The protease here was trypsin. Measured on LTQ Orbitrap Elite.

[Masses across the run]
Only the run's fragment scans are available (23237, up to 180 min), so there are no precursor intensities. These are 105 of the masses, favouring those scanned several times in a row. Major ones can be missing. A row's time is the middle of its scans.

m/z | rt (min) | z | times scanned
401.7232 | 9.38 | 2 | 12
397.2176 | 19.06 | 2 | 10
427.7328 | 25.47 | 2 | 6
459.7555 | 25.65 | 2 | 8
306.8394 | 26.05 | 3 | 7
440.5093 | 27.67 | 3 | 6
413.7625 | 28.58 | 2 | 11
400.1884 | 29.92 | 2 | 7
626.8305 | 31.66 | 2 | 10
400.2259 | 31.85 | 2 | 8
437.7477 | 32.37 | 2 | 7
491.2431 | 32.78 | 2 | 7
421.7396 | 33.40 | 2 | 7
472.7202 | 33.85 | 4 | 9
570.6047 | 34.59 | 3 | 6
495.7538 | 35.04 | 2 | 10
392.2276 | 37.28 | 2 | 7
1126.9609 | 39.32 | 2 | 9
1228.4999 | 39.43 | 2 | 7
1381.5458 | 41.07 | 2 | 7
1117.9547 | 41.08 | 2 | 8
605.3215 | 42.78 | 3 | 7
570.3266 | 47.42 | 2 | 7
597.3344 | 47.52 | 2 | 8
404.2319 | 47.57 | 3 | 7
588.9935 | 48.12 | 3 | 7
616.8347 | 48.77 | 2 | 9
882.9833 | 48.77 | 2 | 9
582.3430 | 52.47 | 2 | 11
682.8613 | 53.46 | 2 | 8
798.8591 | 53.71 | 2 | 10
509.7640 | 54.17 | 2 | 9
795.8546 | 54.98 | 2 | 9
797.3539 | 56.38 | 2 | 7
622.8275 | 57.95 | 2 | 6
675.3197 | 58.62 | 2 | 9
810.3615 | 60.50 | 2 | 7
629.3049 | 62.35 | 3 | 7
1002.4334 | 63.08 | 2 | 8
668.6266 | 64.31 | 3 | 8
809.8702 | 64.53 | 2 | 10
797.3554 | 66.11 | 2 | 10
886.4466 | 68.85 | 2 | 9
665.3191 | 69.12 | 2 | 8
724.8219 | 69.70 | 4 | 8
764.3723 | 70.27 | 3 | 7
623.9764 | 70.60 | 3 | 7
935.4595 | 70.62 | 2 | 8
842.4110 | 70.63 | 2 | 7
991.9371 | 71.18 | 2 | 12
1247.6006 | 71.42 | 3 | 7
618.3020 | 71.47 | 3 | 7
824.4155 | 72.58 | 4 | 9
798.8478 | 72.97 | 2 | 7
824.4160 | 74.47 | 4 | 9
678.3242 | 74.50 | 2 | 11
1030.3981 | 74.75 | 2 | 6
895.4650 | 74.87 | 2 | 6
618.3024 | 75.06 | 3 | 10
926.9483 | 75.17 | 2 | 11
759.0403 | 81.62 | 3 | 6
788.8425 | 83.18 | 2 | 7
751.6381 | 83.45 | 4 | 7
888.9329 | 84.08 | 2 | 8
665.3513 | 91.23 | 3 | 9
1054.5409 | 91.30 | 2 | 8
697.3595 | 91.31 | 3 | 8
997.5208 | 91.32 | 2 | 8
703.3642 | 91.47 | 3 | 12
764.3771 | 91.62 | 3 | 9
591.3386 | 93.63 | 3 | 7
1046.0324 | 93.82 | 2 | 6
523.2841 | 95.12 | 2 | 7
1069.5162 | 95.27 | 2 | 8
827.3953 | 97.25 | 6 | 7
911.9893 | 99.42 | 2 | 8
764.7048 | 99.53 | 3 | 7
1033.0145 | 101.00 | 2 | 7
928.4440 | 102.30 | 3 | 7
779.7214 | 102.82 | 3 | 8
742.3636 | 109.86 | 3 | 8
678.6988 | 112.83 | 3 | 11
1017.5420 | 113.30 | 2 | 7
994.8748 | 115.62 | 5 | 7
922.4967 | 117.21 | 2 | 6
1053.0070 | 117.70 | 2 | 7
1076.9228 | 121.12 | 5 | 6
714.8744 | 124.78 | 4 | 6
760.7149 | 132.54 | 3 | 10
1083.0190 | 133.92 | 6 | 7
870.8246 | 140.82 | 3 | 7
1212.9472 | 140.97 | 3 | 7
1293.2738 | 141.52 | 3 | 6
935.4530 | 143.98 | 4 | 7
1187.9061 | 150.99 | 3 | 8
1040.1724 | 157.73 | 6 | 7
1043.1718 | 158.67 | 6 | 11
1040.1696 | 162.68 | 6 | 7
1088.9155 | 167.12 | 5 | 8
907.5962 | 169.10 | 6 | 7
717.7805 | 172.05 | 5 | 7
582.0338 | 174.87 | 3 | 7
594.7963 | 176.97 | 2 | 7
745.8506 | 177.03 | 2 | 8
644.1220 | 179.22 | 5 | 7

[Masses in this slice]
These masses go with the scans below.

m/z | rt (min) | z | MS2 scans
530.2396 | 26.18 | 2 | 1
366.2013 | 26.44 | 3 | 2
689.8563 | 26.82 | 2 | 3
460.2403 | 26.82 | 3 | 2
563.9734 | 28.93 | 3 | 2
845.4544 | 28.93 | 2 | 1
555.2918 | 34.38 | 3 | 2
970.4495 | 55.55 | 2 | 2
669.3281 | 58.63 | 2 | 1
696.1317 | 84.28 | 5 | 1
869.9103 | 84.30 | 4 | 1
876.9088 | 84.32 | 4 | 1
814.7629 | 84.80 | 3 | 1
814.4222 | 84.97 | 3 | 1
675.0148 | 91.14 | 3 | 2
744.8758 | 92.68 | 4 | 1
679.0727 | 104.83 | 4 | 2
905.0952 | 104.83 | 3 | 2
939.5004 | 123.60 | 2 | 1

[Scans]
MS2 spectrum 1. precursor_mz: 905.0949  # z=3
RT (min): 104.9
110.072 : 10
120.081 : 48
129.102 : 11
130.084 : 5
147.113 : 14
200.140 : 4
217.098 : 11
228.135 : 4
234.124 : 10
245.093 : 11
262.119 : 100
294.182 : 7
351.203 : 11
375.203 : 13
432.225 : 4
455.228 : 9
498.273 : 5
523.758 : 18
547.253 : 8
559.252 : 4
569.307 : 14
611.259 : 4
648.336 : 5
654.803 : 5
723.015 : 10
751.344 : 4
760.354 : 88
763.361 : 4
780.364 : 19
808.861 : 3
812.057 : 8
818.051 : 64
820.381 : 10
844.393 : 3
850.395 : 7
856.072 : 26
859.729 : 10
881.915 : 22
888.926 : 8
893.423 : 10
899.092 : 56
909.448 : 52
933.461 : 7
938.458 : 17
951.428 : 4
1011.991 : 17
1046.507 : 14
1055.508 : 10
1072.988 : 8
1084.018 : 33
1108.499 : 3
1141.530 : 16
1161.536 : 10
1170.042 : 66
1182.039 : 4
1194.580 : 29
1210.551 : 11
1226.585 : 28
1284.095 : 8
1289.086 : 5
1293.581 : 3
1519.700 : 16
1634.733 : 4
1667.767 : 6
Call: FNLGDGSFLKDPNFDHPQDAFGFK (99%)
Labelled peaks: Imm-H (110.072), Imm-F (120.081), y1-H2O (129.102), y1 (147.113), int NL-CO (200.140), int NL (228.135), a2 (234.124), b2-NH3 (245.093), b2 (262.119), y2 (294.182), y3 (351.203), b3 (375.203), b4 (432.225), y8++ (455.228), y4 (498.273), y9++ (523.758), b5 (547.253), int PQDAF (559.252), y5 (569.307), int PNFDH (611.259), y11++ (654.803), y13-H2O++ (751.344), y13++ (760.354), y21+++ (780.364), y14-H2O++ (808.861), y23+++ (856.072), y15++ (881.915), p-H2O+++ (899.092), y8 (909.448), y16++ (938.458), y17++ (1011.991), y9 (1046.507), y18++ (1055.508), b19++ (1072.988), y19++ (1084.018), b20++ (1108.499), y20++ (1141.530), y10 (1161.536), y21++ (1170.042), b21++ (1182.039), b11 (1194.580), b22++ (1210.551), y22++ (1226.585), b23++ (1284.095), y13 (1519.700), y14 (1634.733), b15 (1667.767)

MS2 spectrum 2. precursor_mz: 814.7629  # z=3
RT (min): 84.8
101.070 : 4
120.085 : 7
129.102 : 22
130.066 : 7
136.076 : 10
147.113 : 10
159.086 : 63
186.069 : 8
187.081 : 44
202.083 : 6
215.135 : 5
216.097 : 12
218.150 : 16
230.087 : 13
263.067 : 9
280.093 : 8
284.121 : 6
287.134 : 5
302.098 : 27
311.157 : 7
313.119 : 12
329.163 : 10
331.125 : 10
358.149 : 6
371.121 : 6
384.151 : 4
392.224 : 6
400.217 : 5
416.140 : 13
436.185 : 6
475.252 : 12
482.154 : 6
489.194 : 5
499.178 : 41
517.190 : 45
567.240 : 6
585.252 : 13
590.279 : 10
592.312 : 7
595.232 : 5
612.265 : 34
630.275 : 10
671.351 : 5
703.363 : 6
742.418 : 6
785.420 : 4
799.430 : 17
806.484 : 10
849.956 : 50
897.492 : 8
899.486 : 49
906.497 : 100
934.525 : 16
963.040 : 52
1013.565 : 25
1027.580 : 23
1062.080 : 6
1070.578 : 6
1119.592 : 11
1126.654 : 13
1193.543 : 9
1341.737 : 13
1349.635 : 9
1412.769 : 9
Call: DADNTLLTNAASQVKPVIDQEAK picked at isotope +1 (90%)
Labelled peaks: Imm-Q (101.070), y1-H2O (129.102), y1 (147.113), int NT (216.097), y2 (218.150), int TNA (287.134), b3 (302.098), int DNT (331.125), int LTNA (400.217), b4 (416.140), y4 (475.252), a5 (489.194), b5-H2O (499.178), b5 (517.190), y5 (590.279), b6-H2O (612.265), b6 (630.275), y6 (703.363), y14++ (742.418), y15++ (799.430), y16++ (849.956), y17-H2O++ (897.492), y8 (899.486), y17++ (906.497), y18++ (963.040), y19++ (1013.565), y9 (1027.580), y20-NH3++ (1062.080), y20++ (1070.578), y21-NH3++ (1119.592), y10 (1126.654), y12 (1341.737), y13 (1412.769)

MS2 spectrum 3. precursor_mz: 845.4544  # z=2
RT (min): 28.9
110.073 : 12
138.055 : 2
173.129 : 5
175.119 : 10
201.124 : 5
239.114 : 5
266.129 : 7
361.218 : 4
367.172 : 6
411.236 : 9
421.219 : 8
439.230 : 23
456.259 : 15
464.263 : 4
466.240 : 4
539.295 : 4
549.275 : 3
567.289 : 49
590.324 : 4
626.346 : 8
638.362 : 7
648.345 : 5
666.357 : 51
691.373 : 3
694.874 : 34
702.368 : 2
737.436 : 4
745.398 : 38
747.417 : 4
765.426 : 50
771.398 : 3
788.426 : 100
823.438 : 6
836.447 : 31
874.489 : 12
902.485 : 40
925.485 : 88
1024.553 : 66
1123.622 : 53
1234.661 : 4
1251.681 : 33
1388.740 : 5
Call: SITHQVVHPTTQSVR (99%)
Labelled peaks: Imm-H (110.073), a2 (173.129), y1 (175.119), b2 (201.124), int TH (239.114), y3 (361.218), int THQ (367.172), a4 (411.236), b4-H2O (421.219), b4 (439.230), int HQVV (464.263), int THQV (466.240), a5 (539.295), b5-H2O (549.275), b5 (567.289), y5 (590.324), y11++ (626.346), a6 (638.362), b6-H2O (648.345), b6 (666.357), y6 (691.373), y12++ (694.874), a7 (737.436), y13++ (745.398), b7-H2O (747.417), b7 (765.426), y7-NH3 (771.398), y7 (788.426), p-H2O++ (836.447), a8 (874.489), b8 (902.485), y8 (925.485), y9 (1024.553), y10 (1123.622), y11-NH3 (1234.661), y11 (1251.681), y12 (1388.740)

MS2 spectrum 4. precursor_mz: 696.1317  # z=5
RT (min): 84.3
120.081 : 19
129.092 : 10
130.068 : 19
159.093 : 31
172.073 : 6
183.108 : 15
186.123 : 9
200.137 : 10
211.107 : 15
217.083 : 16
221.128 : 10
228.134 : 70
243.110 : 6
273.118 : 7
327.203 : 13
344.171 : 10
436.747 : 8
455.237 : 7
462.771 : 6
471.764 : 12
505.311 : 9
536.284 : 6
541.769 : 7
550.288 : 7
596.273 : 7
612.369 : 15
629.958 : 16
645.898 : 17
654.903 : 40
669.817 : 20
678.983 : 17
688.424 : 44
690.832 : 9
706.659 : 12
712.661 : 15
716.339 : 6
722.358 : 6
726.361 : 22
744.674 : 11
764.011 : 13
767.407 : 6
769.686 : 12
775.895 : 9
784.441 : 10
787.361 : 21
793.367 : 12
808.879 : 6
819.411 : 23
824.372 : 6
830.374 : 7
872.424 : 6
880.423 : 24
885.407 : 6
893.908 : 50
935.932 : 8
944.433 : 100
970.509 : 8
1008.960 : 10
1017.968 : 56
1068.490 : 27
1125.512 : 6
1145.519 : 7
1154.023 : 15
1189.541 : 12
Call: LNVQKSNWEAGNTFTC[Methylthio]SVLHEGLHNHHTEK (99%)
Labelled peaks: Imm-F (120.081), y2-NH3++ (130.068), Imm-W (159.093), int GN (172.073), a2 (200.137), b2-NH3 (211.107), b2 (228.134), int AGN (243.110), int GNT (273.118), b3 (327.203), b9-NH3++ (541.769), y15+++ (596.273), y16+++ (629.958), y11++ (669.817), y17+++ (678.983), y18+++ (712.661), y12++ (726.361), b7-NH3 (767.407), y20+++ (769.686), y13++ (775.895), y21+++ (793.367), y14++ (819.411), y15++ (893.908), y16++ (944.433), b8 (970.509), y17-H2O++ (1008.960), y17++ (1017.968), y18++ (1068.490), y19++ (1125.512), y20-NH3++ (1145.519), y20++ (1154.023), y21++ (1189.541)

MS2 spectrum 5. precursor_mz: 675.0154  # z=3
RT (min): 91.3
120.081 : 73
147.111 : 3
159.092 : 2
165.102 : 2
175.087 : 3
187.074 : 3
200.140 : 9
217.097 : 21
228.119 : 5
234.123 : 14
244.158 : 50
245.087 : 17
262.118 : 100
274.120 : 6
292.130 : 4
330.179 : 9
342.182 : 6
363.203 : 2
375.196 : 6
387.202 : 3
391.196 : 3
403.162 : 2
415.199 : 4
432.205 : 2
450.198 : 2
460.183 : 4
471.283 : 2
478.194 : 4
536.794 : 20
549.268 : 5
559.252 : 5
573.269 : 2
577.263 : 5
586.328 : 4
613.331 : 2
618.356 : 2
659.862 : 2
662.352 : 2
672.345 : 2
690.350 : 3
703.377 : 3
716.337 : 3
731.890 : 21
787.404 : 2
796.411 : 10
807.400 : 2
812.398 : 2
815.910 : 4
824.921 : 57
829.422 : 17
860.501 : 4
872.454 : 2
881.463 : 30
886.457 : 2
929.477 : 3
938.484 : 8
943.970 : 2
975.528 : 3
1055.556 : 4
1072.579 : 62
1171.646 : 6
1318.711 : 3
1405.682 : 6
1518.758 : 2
Call: FNIGEGSFVPDKNFNLPK (99%)
Labelled peaks: Imm-F (120.081), y1 (147.111), a2 (234.123), b2 (262.118), int GSF-H2O (274.120), int GSF (292.130), int GSFV (391.196), b4-NH3 (415.199), y9++ (536.794), y10++ (586.328), y5 (618.356), y11++ (659.862), y12++ (703.377), int PDKNFN (716.337), y13++ (731.890), y14-H2O++ (787.404), y14++ (796.411), y15-H2O++ (815.910), y15++ (824.921), y7 (860.501), y16-H2O++ (872.454), y16++ (881.463), y17-H2O++ (929.477), y17++ (938.484), y8 (975.528), y9-NH3 (1055.556), y9 (1072.579), y10 (1171.646), y11 (1318.711), b13 (1405.682)

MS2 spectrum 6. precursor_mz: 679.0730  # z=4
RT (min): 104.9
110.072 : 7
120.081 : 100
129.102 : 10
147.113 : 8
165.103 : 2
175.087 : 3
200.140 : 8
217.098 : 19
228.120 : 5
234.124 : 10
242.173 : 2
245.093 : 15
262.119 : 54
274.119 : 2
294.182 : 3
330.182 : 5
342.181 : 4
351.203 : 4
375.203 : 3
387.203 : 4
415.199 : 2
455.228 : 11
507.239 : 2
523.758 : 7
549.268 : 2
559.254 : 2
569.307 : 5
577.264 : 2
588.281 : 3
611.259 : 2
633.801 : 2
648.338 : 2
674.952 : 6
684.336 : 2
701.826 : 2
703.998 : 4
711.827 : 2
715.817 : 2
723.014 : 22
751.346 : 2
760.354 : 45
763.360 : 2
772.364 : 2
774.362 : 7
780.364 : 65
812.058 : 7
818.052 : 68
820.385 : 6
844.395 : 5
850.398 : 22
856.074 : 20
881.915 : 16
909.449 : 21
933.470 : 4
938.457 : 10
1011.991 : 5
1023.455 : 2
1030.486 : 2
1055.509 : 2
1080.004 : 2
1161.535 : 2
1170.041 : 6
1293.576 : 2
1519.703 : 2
Same neutral mass as scan 1, at another charge and at about the same time. Recurring here: scan 1's y13++, y15++, y16++, y17++, y18++, y21++, y21+++ and y23+++.
Call: FNLGDGSFLKDPNFDHPQDAFGFK (99%)
Labelled peaks: Imm-H (110.072), Imm-F (120.081), y1-H2O (129.102), y1 (147.113), a2 (234.124), b2-NH3 (245.093), b2 (262.119), y2 (294.182), y3 (351.203), b3 (375.203), b4-NH3 (415.199), y8++ (455.228), y13+++ (507.239), y9++ (523.758), int PQDAF (559.254), y5 (569.307), y15+++ (588.281), int PNFDH (611.259), y6 (684.336), y12++ (711.827), y19+++ (723.014), y13-H2O++ (751.346), y13++ (760.354), y21+++ (780.364), y22+++ (818.052), y23+++ (856.074), y15++ (881.915), y8 (909.449), y16++ (938.457), y17++ (1011.991), y18++ (1055.509), y10 (1161.535), y21++ (1170.041), y13 (1519.703)

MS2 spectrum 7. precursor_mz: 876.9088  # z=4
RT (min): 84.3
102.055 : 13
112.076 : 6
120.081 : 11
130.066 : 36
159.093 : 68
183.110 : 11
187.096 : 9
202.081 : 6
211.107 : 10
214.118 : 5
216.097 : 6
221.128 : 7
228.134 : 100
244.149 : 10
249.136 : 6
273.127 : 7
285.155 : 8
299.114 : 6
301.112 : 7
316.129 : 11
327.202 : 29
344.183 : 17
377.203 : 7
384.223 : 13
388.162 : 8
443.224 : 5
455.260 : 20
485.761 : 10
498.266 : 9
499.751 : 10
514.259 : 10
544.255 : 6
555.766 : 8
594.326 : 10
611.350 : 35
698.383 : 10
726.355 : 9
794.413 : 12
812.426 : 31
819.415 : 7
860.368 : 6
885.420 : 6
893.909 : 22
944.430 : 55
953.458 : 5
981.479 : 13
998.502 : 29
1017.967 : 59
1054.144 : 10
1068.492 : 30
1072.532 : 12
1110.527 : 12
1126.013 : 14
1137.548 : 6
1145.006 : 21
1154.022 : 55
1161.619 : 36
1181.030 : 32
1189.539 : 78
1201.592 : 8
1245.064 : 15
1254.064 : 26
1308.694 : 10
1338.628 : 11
Against scan 4, this peptide measures about 27.98 Da heavier. Shared peaks include that scan's y12++, y14++, y15++, y16++, y17++, y18++, y20++ and y21++. Moved by the same mass: scan 4's b8 to 998.502.
Call: LNVQK[Formyl]SNWEAGNTFTC[Methylthio]SVLHEGLHNHHTEK (80%); alternatively LNVQKS[Formyl]NWEAGNTFTC[Methylthio]SVLHEGLHNHHTEK (10%)
Labelled peaks for the first candidate: Imm-E (102.055), Imm-F (120.081), y2-NH3++ (130.066), Imm-W (159.093), int SN (202.081), b2-NH3 (211.107), int NV (214.118), int NT (216.097), b2 (228.134), int QK[Formyl] (285.155), int WE (316.129), b3 (327.202), y3 (377.203), int VQK[Formyl] (384.223), int SNW (388.162), b4 (455.260), int NVQK[Formyl] (498.266), b8++ (499.751), y4 (514.259), b9-NH3++ (555.766), b5-NH3 (594.326), b5 (611.350), b6 (698.383), y12++ (726.355), b7-H2O (794.413), b7 (812.426), y14++ (819.415), y15++ (893.909), y16++ (944.430), b8-NH3 (981.479), b8 (998.502), y17++ (1017.967), y18++ (1068.492), y9 (1072.532), b9-NH3 (1110.527), y20-H2O++ (1145.006), y20++ (1154.022), y21-NH3++ (1181.030), y21++ (1189.539), y22-H2O++ (1245.064), y22++ (1254.064), y11 (1338.628)

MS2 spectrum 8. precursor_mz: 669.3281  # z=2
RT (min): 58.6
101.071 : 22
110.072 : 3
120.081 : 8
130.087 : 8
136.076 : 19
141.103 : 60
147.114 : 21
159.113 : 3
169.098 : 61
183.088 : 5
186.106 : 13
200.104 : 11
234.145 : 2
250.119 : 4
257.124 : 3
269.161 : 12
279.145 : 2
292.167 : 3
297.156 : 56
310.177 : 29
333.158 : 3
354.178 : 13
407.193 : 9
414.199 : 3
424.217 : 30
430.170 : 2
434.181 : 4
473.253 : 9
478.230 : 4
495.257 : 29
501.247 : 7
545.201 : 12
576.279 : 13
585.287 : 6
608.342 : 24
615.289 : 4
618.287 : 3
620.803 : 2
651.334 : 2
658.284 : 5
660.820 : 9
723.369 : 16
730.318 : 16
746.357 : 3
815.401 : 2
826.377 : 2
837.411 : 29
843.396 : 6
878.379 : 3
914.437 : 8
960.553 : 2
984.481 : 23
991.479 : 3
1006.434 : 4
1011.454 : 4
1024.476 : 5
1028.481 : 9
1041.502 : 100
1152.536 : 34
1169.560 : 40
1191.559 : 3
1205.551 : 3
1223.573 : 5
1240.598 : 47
Call: PAQGFNDLANYK (99%)
Labelled peaks: Imm-Q (101.071), Imm-F (120.081), y1-NH3 (130.087), Imm-Y (136.076), a2 (141.103), y1 (147.114), b2 (169.098), int AQ (200.104), int AQG (257.124), a3 (269.161), b3-H2O (279.145), y2-H2O (292.167), b3 (297.156), y2 (310.177), int QGF (333.158), b4 (354.178), y3-NH3 (407.193), int NDLA (414.199), y3 (424.217), a5 (473.253), y4-NH3 (478.230), y4 (495.257), b5 (501.247), y10-H2O++ (576.279), y10++ (585.287), y5 (608.342), b6 (615.289), y11++ (620.803), p-NH3++ (660.820), y6 (723.369), b7 (730.318), a8 (815.401), b8-NH3 (826.377), y7 (837.411), b8 (843.396), b9 (914.437), y8 (984.481), b10-NH3 (1011.454), y9-NH3 (1024.476), b10 (1028.481), y9 (1041.502), y10-NH3 (1152.536), y10 (1169.560), y11-NH3 (1223.573), y11 (1240.598)

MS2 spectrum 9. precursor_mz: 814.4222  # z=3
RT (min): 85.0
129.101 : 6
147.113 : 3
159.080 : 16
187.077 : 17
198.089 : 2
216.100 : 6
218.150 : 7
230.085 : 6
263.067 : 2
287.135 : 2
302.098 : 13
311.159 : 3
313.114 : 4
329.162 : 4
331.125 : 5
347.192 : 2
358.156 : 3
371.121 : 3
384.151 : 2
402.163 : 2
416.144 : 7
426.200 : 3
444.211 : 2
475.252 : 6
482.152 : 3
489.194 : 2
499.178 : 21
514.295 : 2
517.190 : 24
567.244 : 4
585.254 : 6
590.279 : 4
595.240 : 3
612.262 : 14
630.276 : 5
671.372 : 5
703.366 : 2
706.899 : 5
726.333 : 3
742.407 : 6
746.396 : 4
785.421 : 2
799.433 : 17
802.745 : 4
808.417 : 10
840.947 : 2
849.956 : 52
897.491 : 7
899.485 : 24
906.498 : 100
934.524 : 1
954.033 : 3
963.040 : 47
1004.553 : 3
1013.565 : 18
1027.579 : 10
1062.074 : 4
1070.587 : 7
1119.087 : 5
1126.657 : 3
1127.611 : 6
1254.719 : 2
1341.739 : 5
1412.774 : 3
Call: DADNTLLTNAASQVKPVIDQEAK (99%)
Labelled peaks: y1-H2O (129.101), y1 (147.113), int NT-H2O (198.089), int NT (216.100), y2 (218.150), int TNA (287.135), b3 (302.098), int DNT-H2O (313.114), int DNT (331.125), y3 (347.192), int ADNT (402.163), b4 (416.144), int DNTL (444.211), y4 (475.252), a5 (489.194), b5-H2O (499.178), y9++ (514.295), b5 (517.190), y5 (590.279), b6-H2O (612.262), b6 (630.276), y12++ (671.372), y6 (703.366), y13++ (706.899), b7-NH3 (726.333), y14++ (742.407), y15++ (799.433), p-H2O+++ (808.417), y16-H2O++ (840.947), y16++ (849.956), y17-H2O++ (897.491), y8 (899.485), y17++ (906.498), y18-H2O++ (954.033), y18++ (963.040), y19-H2O++ (1004.553), y19++ (1013.565), y9 (1027.579), y20-NH3++ (1062.074), y20++ (1070.587), y21-H2O++ (1119.087), y10 (1126.657), y12 (1341.739), y13 (1412.774)

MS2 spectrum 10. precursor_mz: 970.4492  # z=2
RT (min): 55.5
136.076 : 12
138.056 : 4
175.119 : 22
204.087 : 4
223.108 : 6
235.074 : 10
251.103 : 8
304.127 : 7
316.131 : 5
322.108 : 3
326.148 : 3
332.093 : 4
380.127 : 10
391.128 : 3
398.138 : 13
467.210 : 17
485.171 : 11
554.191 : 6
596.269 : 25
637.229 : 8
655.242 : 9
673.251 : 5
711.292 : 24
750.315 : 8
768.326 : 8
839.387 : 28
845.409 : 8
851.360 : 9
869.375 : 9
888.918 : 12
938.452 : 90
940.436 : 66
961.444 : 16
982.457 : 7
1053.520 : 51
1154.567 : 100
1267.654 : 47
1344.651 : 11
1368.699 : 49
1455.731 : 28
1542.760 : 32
Call: YSM[Oxidation]SSTLTLTKDEYER (99%)
Labelled peaks: Imm-Y (136.076), y1 (175.119), a2 (223.108), int SM[Oxidation] (235.074), b2 (251.103), int SM[Oxidation]S (322.108), b3-H2O (380.127), b3 (398.138), b4 (485.171), b5-H2O (554.191), y4 (596.269), b6-H2O (655.242), b6 (673.251), y5 (711.292), b7-H2O (768.326), y6 (839.387), y14++ (845.409), b8-H2O (869.375), y15++ (888.918), p-CH4SO++ (938.452), y7 (940.436), p-H2O++ (961.444), b9-H2O (982.457), y8 (1053.520), y9 (1154.567), y10 (1267.654), y11 (1368.699), y12 (1455.731), y13 (1542.760)

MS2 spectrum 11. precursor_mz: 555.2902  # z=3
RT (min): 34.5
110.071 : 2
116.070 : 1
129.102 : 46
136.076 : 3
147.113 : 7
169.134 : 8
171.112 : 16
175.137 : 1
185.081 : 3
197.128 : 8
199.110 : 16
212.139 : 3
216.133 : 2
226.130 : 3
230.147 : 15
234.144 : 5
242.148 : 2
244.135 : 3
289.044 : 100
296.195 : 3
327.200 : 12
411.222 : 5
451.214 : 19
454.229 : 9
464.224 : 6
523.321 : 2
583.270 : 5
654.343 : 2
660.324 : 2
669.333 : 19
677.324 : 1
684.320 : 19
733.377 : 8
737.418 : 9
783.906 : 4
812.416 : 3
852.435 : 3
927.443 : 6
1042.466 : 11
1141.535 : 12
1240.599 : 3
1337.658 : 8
Call: PTKPVVDDKTEYGSK (99%)
Labelled peaks: y1-H2O (129.102), Imm-Y (136.076), y1 (147.113), int PV-CO (169.134), a2 (171.112), int PV (197.128), b2 (199.110), y2-H2O (216.133), y2 (234.144), int PVV (296.195), b3 (327.200), int PVVD (411.222), y4 (454.229), y8++ (464.224), b5 (523.321), y5 (583.270), int PVVDDK (654.343), y12-H2O++ (660.324), y12++ (669.333), y6 (684.320), y13++ (733.377), b7 (737.418), y14++ (783.906), y7 (812.416), b8 (852.435), y8 (927.443), y9 (1042.466), y10 (1141.535), y11 (1240.599), y12 (1337.658)

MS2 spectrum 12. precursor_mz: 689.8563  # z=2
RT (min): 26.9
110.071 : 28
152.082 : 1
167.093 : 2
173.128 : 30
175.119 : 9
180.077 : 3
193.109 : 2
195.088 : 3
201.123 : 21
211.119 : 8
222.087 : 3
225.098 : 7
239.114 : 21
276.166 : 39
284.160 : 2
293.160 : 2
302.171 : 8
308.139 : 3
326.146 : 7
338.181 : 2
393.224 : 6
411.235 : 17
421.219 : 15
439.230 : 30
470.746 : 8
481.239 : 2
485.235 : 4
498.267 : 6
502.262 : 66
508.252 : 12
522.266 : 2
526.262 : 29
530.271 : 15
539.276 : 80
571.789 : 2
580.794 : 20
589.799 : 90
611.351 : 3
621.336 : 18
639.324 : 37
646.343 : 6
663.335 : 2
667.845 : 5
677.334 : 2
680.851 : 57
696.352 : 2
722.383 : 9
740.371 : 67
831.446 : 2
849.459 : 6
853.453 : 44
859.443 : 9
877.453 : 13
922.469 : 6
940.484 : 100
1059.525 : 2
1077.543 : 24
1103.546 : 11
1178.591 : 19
Call: SITHSITHPETR (99%)
Labelled peaks: Imm-H (110.071), a2 (173.128), y1 (175.119), b2 (201.123), int TH-CO (211.119), int HS (225.098), int TH (239.114), y2 (276.166), b3-H2O (284.160), b3 (302.171), int THS (326.146), int HSI (338.181), a4 (411.235), b4-H2O (421.219), b4 (439.230), y8++ (470.746), y4-NH3 (485.235), a5 (498.267), y4 (502.262), b5-H2O (508.252), b5 (526.262), y9-H2O++ (530.271), y9++ (539.276), y10-H2O++ (580.794), y10++ (589.799), b6-H2O (621.336), y5 (639.324), y11++ (646.343), p-H2O++ (680.851), b7-H2O (722.383), y6 (740.371), a8 (849.459), y7 (853.453), b8-H2O (859.443), b8 (877.453), y8-H2O (922.469), y8 (940.484), y9-H2O (1059.525), y9 (1077.543), b10 (1103.546), y10 (1178.591)

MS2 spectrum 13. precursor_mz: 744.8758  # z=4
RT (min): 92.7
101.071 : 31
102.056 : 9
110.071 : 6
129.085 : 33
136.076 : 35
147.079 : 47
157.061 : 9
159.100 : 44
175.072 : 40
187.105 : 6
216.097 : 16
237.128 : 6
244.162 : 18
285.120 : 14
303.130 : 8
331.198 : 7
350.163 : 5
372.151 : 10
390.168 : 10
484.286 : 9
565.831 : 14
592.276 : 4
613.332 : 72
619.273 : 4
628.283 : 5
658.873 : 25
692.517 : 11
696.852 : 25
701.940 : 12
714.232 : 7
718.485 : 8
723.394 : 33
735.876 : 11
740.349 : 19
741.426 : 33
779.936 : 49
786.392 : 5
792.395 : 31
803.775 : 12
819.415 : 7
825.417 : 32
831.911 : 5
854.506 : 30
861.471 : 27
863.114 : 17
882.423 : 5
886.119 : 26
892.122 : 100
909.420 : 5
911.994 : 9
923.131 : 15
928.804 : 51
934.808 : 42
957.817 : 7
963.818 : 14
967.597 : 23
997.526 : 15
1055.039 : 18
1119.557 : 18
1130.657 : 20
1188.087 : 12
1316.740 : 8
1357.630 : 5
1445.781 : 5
Call: SSQSIVHS[Formyl]DGITYLEWYLQKPGQSPK (25%); alternatively SSQSIVHSDGIT[Formyl]YLEWYLQKPGQSPK (5%)
Labelled peaks for the first candidate: Imm-Q (101.071), Imm-E (102.056), Imm-H (110.071), Imm-Y (136.076), a2 (147.079), b2-H2O (157.061), b2 (175.072), int SQ (216.097), y2 (244.162), b3-H2O (285.120), b3 (303.130), y3 (331.198), b4-H2O (372.151), int YLEW (592.276), y6 (613.332), y7 (741.426), y20+++ (792.395), y21+++ (825.417), y22+++ (863.114), y23+++ (892.122), y24+++ (934.808), y25+++ (963.818), y19++ (1119.557), y20++ (1188.087)

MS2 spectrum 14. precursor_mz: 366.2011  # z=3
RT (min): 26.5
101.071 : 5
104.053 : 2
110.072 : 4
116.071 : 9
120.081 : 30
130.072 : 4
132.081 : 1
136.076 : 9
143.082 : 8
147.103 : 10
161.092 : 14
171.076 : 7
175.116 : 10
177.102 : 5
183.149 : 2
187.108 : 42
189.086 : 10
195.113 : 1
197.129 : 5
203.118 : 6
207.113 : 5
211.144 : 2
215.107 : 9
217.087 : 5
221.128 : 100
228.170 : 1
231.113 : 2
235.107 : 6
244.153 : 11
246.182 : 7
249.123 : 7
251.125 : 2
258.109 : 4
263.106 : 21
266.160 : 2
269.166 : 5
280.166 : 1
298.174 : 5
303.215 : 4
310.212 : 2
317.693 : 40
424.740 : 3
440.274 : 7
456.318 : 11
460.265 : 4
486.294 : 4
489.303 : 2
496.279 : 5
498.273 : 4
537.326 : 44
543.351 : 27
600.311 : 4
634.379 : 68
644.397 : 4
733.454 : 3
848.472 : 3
Call: TFDVPPHKR (99%)
Labelled peaks: Imm-H (110.072), Imm-F (120.081), y1 (175.116), int PP (195.113), int VP (197.129), a2 (221.128), b2-H2O (231.113), b2 (249.123), int HK (266.160), y4++ (269.166), y2 (303.215), y5++ (317.693), y7++ (424.740), y3 (440.274), int PPHK (460.265), y8++ (498.273), y4 (537.326), y5 (634.379), y6 (733.454), y7 (848.472)

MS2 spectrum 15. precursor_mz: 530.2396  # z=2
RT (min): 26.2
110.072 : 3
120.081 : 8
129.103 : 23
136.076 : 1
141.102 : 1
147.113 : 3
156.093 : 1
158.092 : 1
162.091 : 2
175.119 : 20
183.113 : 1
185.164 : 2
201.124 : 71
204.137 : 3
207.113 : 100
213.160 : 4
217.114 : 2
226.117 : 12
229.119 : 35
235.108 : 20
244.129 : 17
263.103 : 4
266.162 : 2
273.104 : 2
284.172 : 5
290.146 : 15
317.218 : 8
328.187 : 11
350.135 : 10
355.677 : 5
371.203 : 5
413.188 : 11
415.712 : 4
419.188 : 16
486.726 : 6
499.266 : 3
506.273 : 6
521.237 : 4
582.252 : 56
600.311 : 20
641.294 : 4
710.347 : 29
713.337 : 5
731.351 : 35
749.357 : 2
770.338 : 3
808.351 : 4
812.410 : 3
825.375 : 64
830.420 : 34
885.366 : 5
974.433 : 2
Call: SFDKYEDR (99%)
Labelled peaks: Imm-F (120.081), Imm-Y (136.076), y1-NH3 (158.092), y1 (175.119), a2 (207.113), b2 (235.108), int DK (244.129), int FD (263.103), y2 (290.146), b3 (350.135), y5++ (355.677), y6++ (413.188), y3 (419.188), y7++ (486.726), p-H2O++ (521.237), y4 (582.252), b5 (641.294), y5 (710.347), b6 (770.338), y6-NH3 (808.351), y6 (825.375), b7 (885.366)

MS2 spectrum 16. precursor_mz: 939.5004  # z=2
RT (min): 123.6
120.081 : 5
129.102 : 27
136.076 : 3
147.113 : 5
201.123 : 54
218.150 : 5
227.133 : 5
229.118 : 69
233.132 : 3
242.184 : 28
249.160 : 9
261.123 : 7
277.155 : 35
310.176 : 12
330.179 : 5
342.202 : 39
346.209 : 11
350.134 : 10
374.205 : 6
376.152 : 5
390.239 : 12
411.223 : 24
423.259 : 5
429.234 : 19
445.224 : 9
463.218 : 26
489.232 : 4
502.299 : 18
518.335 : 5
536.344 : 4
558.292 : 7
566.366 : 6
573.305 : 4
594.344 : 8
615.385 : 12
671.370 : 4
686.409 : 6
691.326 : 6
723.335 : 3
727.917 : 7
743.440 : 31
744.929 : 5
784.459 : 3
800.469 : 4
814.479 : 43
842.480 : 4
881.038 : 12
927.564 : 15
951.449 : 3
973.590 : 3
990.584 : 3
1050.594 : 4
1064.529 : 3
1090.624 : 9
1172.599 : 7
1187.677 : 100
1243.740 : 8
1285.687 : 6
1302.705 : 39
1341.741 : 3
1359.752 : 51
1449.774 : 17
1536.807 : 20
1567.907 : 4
Call: DILSFDPYIAGALGVQAK (99%)
Labelled peaks: Imm-F (120.081), y1-H2O (129.102), Imm-Y (136.076), y1 (147.113), a2 (201.123), y2 (218.150), b2 (229.118), int YI-CO (249.160), int PY (261.123), int YI (277.155), b3 (342.202), y3 (346.209), int SFD (350.134), int PYI (374.205), int DPY (376.152), b4-H2O (411.223), b4 (429.234), int LSFD (463.218), int DPYI (489.232), y5 (502.299), b5-H2O (558.292), int PYIAGA (573.305), y12++ (594.344), y6 (615.385), b6 (691.326), y8 (743.440), y9 (814.479), y10 (927.564), b8 (951.449), b9 (1064.529), y11 (1090.624), y12 (1187.677), y13-NH3 (1285.687), y13 (1302.705), y14 (1449.774), y15 (1536.807)

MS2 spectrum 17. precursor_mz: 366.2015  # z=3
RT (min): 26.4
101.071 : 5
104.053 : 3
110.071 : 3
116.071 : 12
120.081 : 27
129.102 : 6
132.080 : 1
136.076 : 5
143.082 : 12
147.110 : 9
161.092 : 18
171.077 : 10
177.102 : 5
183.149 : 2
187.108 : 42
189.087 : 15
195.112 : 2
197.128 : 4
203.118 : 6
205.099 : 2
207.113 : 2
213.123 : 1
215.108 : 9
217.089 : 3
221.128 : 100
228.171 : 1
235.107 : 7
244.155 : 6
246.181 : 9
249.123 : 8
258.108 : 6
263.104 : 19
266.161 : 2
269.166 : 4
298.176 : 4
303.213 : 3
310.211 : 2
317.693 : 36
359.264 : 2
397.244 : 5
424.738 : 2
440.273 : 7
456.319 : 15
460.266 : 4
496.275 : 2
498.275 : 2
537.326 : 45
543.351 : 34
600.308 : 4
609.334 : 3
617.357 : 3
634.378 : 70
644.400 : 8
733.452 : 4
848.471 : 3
The same precursor as scan 14 and at about the same time. The peaks in common include that scan's y4, y4++, y5, y5++, y6, y7, y7++ and y8++.
Call: TFDVPPHKR (99%)
Labelled peaks: Imm-H (110.071), Imm-F (120.081), int PP (195.112), int VP (197.128), a2 (221.128), int FD-CO (235.107), b2 (249.123), int FD (263.104), int HK (266.161), y4++ (269.166), y2 (303.213), y5++ (317.693), y7++ (424.738), y3 (440.273), int PPHK (460.266), y8++ (498.275), y4 (537.326), y5-NH3 (617.357), y5 (634.378), y6 (733.452), y7 (848.471)

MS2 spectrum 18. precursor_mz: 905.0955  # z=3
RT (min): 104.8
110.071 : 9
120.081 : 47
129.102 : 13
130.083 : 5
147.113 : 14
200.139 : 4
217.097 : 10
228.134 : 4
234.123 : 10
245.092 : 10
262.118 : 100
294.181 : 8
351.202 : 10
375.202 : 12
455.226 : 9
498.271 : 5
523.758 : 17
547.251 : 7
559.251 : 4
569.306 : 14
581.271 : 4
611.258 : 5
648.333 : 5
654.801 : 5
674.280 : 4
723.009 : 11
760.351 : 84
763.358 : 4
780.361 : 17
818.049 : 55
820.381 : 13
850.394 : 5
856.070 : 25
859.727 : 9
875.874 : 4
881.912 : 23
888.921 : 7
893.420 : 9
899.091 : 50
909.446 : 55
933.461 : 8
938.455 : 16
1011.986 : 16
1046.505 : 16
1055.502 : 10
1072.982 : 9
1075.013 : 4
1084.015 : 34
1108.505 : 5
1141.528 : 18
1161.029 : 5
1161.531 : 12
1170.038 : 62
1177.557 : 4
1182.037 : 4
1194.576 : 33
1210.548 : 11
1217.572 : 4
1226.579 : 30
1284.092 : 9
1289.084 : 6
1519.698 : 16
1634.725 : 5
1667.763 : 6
Same neutral mass as scan 6, in a different charge state and at about the same time. The peaks in common include that scan's y13++, y15++, y16++, y17++, y18++, y21++, y21+++ and y23+++.
Call: FNLGDGSFLKDPNFDHPQDAFGFK (99%)
Labelled peaks: Imm-H (110.071), Imm-F (120.081), y1-H2O (129.102), y1 (147.113), int NL-CO (200.139), int NL (228.134), a2 (234.123), b2-NH3 (245.092), b2 (262.118), y2 (294.181), y3 (351.202), b3 (375.202), y8++ (455.226), y4 (498.271), y9++ (523.758), b5 (547.251), int PQDAF (559.251), y5 (569.306), y10++ (581.271), int PNFDH (611.258), y11++ (654.801), b7-NH3 (674.280), y13++ (760.351), y21+++ (780.361), y23+++ (856.070), y15++ (881.912), p-H2O+++ (899.091), y8 (909.446), y16++ (938.455), y17++ (1011.986), y9 (1046.505), y18++ (1055.502), b19++ (1072.982), y19-H2O++ (1075.013), y19++ (1084.015), b20++ (1108.505), y20++ (1141.528), y21-H2O++ (1161.029), y10 (1161.531), y21++ (1170.038), b11-NH3 (1177.557), b21++ (1182.037), b11 (1194.576), b22++ (1210.548), y22-H2O++ (1217.572), y22++ (1226.579), b23++ (1284.092), y13 (1519.698), y14 (1634.725), b15 (1667.763)

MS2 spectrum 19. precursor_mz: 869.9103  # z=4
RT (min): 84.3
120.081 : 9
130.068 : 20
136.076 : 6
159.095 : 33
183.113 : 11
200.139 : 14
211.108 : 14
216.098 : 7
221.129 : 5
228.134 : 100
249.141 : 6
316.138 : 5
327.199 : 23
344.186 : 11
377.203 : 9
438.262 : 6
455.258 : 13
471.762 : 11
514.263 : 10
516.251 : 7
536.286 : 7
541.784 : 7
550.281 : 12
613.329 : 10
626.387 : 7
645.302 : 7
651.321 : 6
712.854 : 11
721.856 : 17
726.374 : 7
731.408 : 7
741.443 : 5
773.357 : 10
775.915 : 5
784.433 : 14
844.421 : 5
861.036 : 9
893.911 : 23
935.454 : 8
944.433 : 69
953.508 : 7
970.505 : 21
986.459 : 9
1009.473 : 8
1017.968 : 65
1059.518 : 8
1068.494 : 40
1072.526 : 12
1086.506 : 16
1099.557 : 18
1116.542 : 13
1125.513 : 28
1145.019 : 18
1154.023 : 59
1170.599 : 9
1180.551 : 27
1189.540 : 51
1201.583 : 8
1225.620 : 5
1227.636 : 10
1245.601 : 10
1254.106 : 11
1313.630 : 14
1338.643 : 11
The same neutral mass as scan 4, at another charge and at about the same time. Recurring here: that scan's b8, y15++, y16++, y17++, y18++, y19++, y20++ and y21++.
Call: LNVQKSNWEAGNTFTC[Methylthio]SVLHEGLHNHHTEK (99%)
Labelled peaks: Imm-F (120.081), y2-NH3++ (130.068), Imm-W (159.095), a2 (200.139), b2-NH3 (211.108), int NT (216.098), b2 (228.134), b3 (327.199), y3 (377.203), b4 (455.258), y4 (514.263), b9++ (550.281), y5 (651.321), b13-H2O++ (712.854), b13++ (721.856), b7 (784.433), y15++ (893.911), y16++ (944.433), b8 (970.505), y17++ (1017.968), y18++ (1068.494), y9 (1072.526), b9 (1099.557), y19++ (1125.513), y20-H2O++ (1145.019), y20++ (1154.023), b10 (1170.599), y21-H2O++ (1180.551), y21++ (1189.540), y10 (1201.583), y11 (1338.643)

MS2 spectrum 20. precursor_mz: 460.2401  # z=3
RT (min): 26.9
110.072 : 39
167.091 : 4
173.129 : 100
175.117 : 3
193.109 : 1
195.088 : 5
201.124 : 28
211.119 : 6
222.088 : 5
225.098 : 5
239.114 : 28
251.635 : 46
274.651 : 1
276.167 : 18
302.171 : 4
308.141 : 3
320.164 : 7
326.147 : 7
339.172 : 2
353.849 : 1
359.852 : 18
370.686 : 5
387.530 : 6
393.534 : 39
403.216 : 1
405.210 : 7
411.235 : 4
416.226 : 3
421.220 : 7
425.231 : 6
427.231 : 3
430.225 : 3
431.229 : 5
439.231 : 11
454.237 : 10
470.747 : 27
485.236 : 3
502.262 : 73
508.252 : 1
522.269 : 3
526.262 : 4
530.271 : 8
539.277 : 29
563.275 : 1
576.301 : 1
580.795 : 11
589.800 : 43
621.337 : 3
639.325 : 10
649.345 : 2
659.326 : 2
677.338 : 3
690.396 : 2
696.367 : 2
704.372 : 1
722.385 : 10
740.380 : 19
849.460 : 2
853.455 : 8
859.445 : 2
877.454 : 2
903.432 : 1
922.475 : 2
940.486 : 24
The same neutral mass as scan 12, at another charge and at about the same time. Recurring here: that scan's y2, y4, y5, y7, y8, y8++, y9++ and y10++.
Call: SITHSITHPETR (99%)
Labelled peaks: Imm-H (110.072), a2 (173.129), y1 (175.117), b2 (201.124), int TH-CO (211.119), int HS (225.098), int TH (239.114), y4++ (251.635), y2 (276.167), b3 (302.171), y5++ (320.164), int THS (326.147), y9+++ (359.852), y6++ (370.686), y10+++ (393.534), y3 (405.210), a4 (411.235), b4-H2O (421.220), y7++ (427.231), b8-H2O++ (430.225), y11+++ (431.229), b4 (439.231), p-H2O+++ (454.237), y8++ (470.747), y4-NH3 (485.236), y4 (502.262), b5-H2O (508.252), b5 (526.262), y9-H2O++ (530.271), y9++ (539.277), y10-H2O++ (580.795), y10++ (589.800), b6-H2O (621.337), y5 (639.325), b7-H2O (722.385), a8 (849.460), y7 (853.455), b8-H2O (859.445), b8 (877.454), y8-H2O (922.475), y8 (940.486)

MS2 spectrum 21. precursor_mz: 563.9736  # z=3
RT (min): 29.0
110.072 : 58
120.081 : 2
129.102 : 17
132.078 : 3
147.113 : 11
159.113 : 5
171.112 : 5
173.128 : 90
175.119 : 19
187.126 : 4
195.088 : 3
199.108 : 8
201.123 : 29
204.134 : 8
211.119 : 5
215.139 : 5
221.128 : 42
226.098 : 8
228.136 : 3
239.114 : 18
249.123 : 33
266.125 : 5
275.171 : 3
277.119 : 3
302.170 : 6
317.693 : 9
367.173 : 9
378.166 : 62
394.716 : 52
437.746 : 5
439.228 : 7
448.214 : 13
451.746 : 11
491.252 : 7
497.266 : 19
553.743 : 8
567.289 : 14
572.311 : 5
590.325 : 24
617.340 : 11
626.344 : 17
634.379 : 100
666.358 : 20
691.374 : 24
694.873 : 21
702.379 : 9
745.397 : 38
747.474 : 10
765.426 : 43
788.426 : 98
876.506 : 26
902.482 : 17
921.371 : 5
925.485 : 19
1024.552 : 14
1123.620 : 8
Same neutral mass as scan 3, at another charge and at about the same time. Recurring here: that scan's y6, y7, y8, y9, y10, y11++, y12++ and y13++.
Call: SITHQVVHPTTQSVR (99%)
Labelled peaks: Imm-H (110.072), int PT-CO (171.112), a2 (173.128), y1 (175.119), int PT (199.108), b2 (201.123), int TH-CO (211.119), int IT (215.139), int QV (228.136), int TH (239.114), int HQ (266.125), b3 (302.170), int THQ (367.173), y7++ (394.716), b4 (439.228), b8++ (451.746), y13+++ (497.266), b5 (567.289), y5-H2O (572.311), y5 (590.325), y11-H2O++ (617.340), y11++ (626.344), b6 (666.358), y6 (691.374), y12++ (694.873), y13++ (745.397), b7 (765.426), y7 (788.426), b8 (902.482), y8 (925.485), y9 (1024.552), y10 (1123.620)

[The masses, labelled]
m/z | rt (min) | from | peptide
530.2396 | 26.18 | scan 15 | SFDKYEDR
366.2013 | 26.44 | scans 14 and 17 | TFDVPPHKR
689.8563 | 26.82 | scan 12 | SITHSITHPETR
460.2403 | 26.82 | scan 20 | SITHSITHPETR
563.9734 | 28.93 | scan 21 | SITHQVVHPTTQSVR
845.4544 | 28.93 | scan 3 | SITHQVVHPTTQSVR
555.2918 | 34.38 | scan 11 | PTKPVVDDKTEYGSK
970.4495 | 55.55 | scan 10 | YSM[Oxidation]SSTLTLTKDEYER
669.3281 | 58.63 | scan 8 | PAQGFNDLANYK
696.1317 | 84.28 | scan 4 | LNVQKSNWEAGNTFTC[Methylthio]SVLHEGLHNHHTEK
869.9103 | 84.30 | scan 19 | LNVQKSNWEAGNTFTC[Methylthio]SVLHEGLHNHHTEK
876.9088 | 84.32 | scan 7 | LNVQK[Formyl]SNWEAGNTFTC[Methylthio]SVLHEGLHNHHTEK (site uncertain)
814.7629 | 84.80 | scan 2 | DADNTLLTNAASQVKPVIDQEAK picked at isotope +1
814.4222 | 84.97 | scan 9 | DADNTLLTNAASQVKPVIDQEAK
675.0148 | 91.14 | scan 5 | FNIGEGSFVPDKNFNLPK
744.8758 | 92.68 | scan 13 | SSQSIVHS[Formyl]DGITYLEWYLQKPGQSPK (only a guess)
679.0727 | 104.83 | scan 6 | FNLGDGSFLKDPNFDHPQDAFGFK
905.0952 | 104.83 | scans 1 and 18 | FNLGDGSFLKDPNFDHPQDAFGFK
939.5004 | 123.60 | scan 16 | DILSFDPYIAGALGVQAK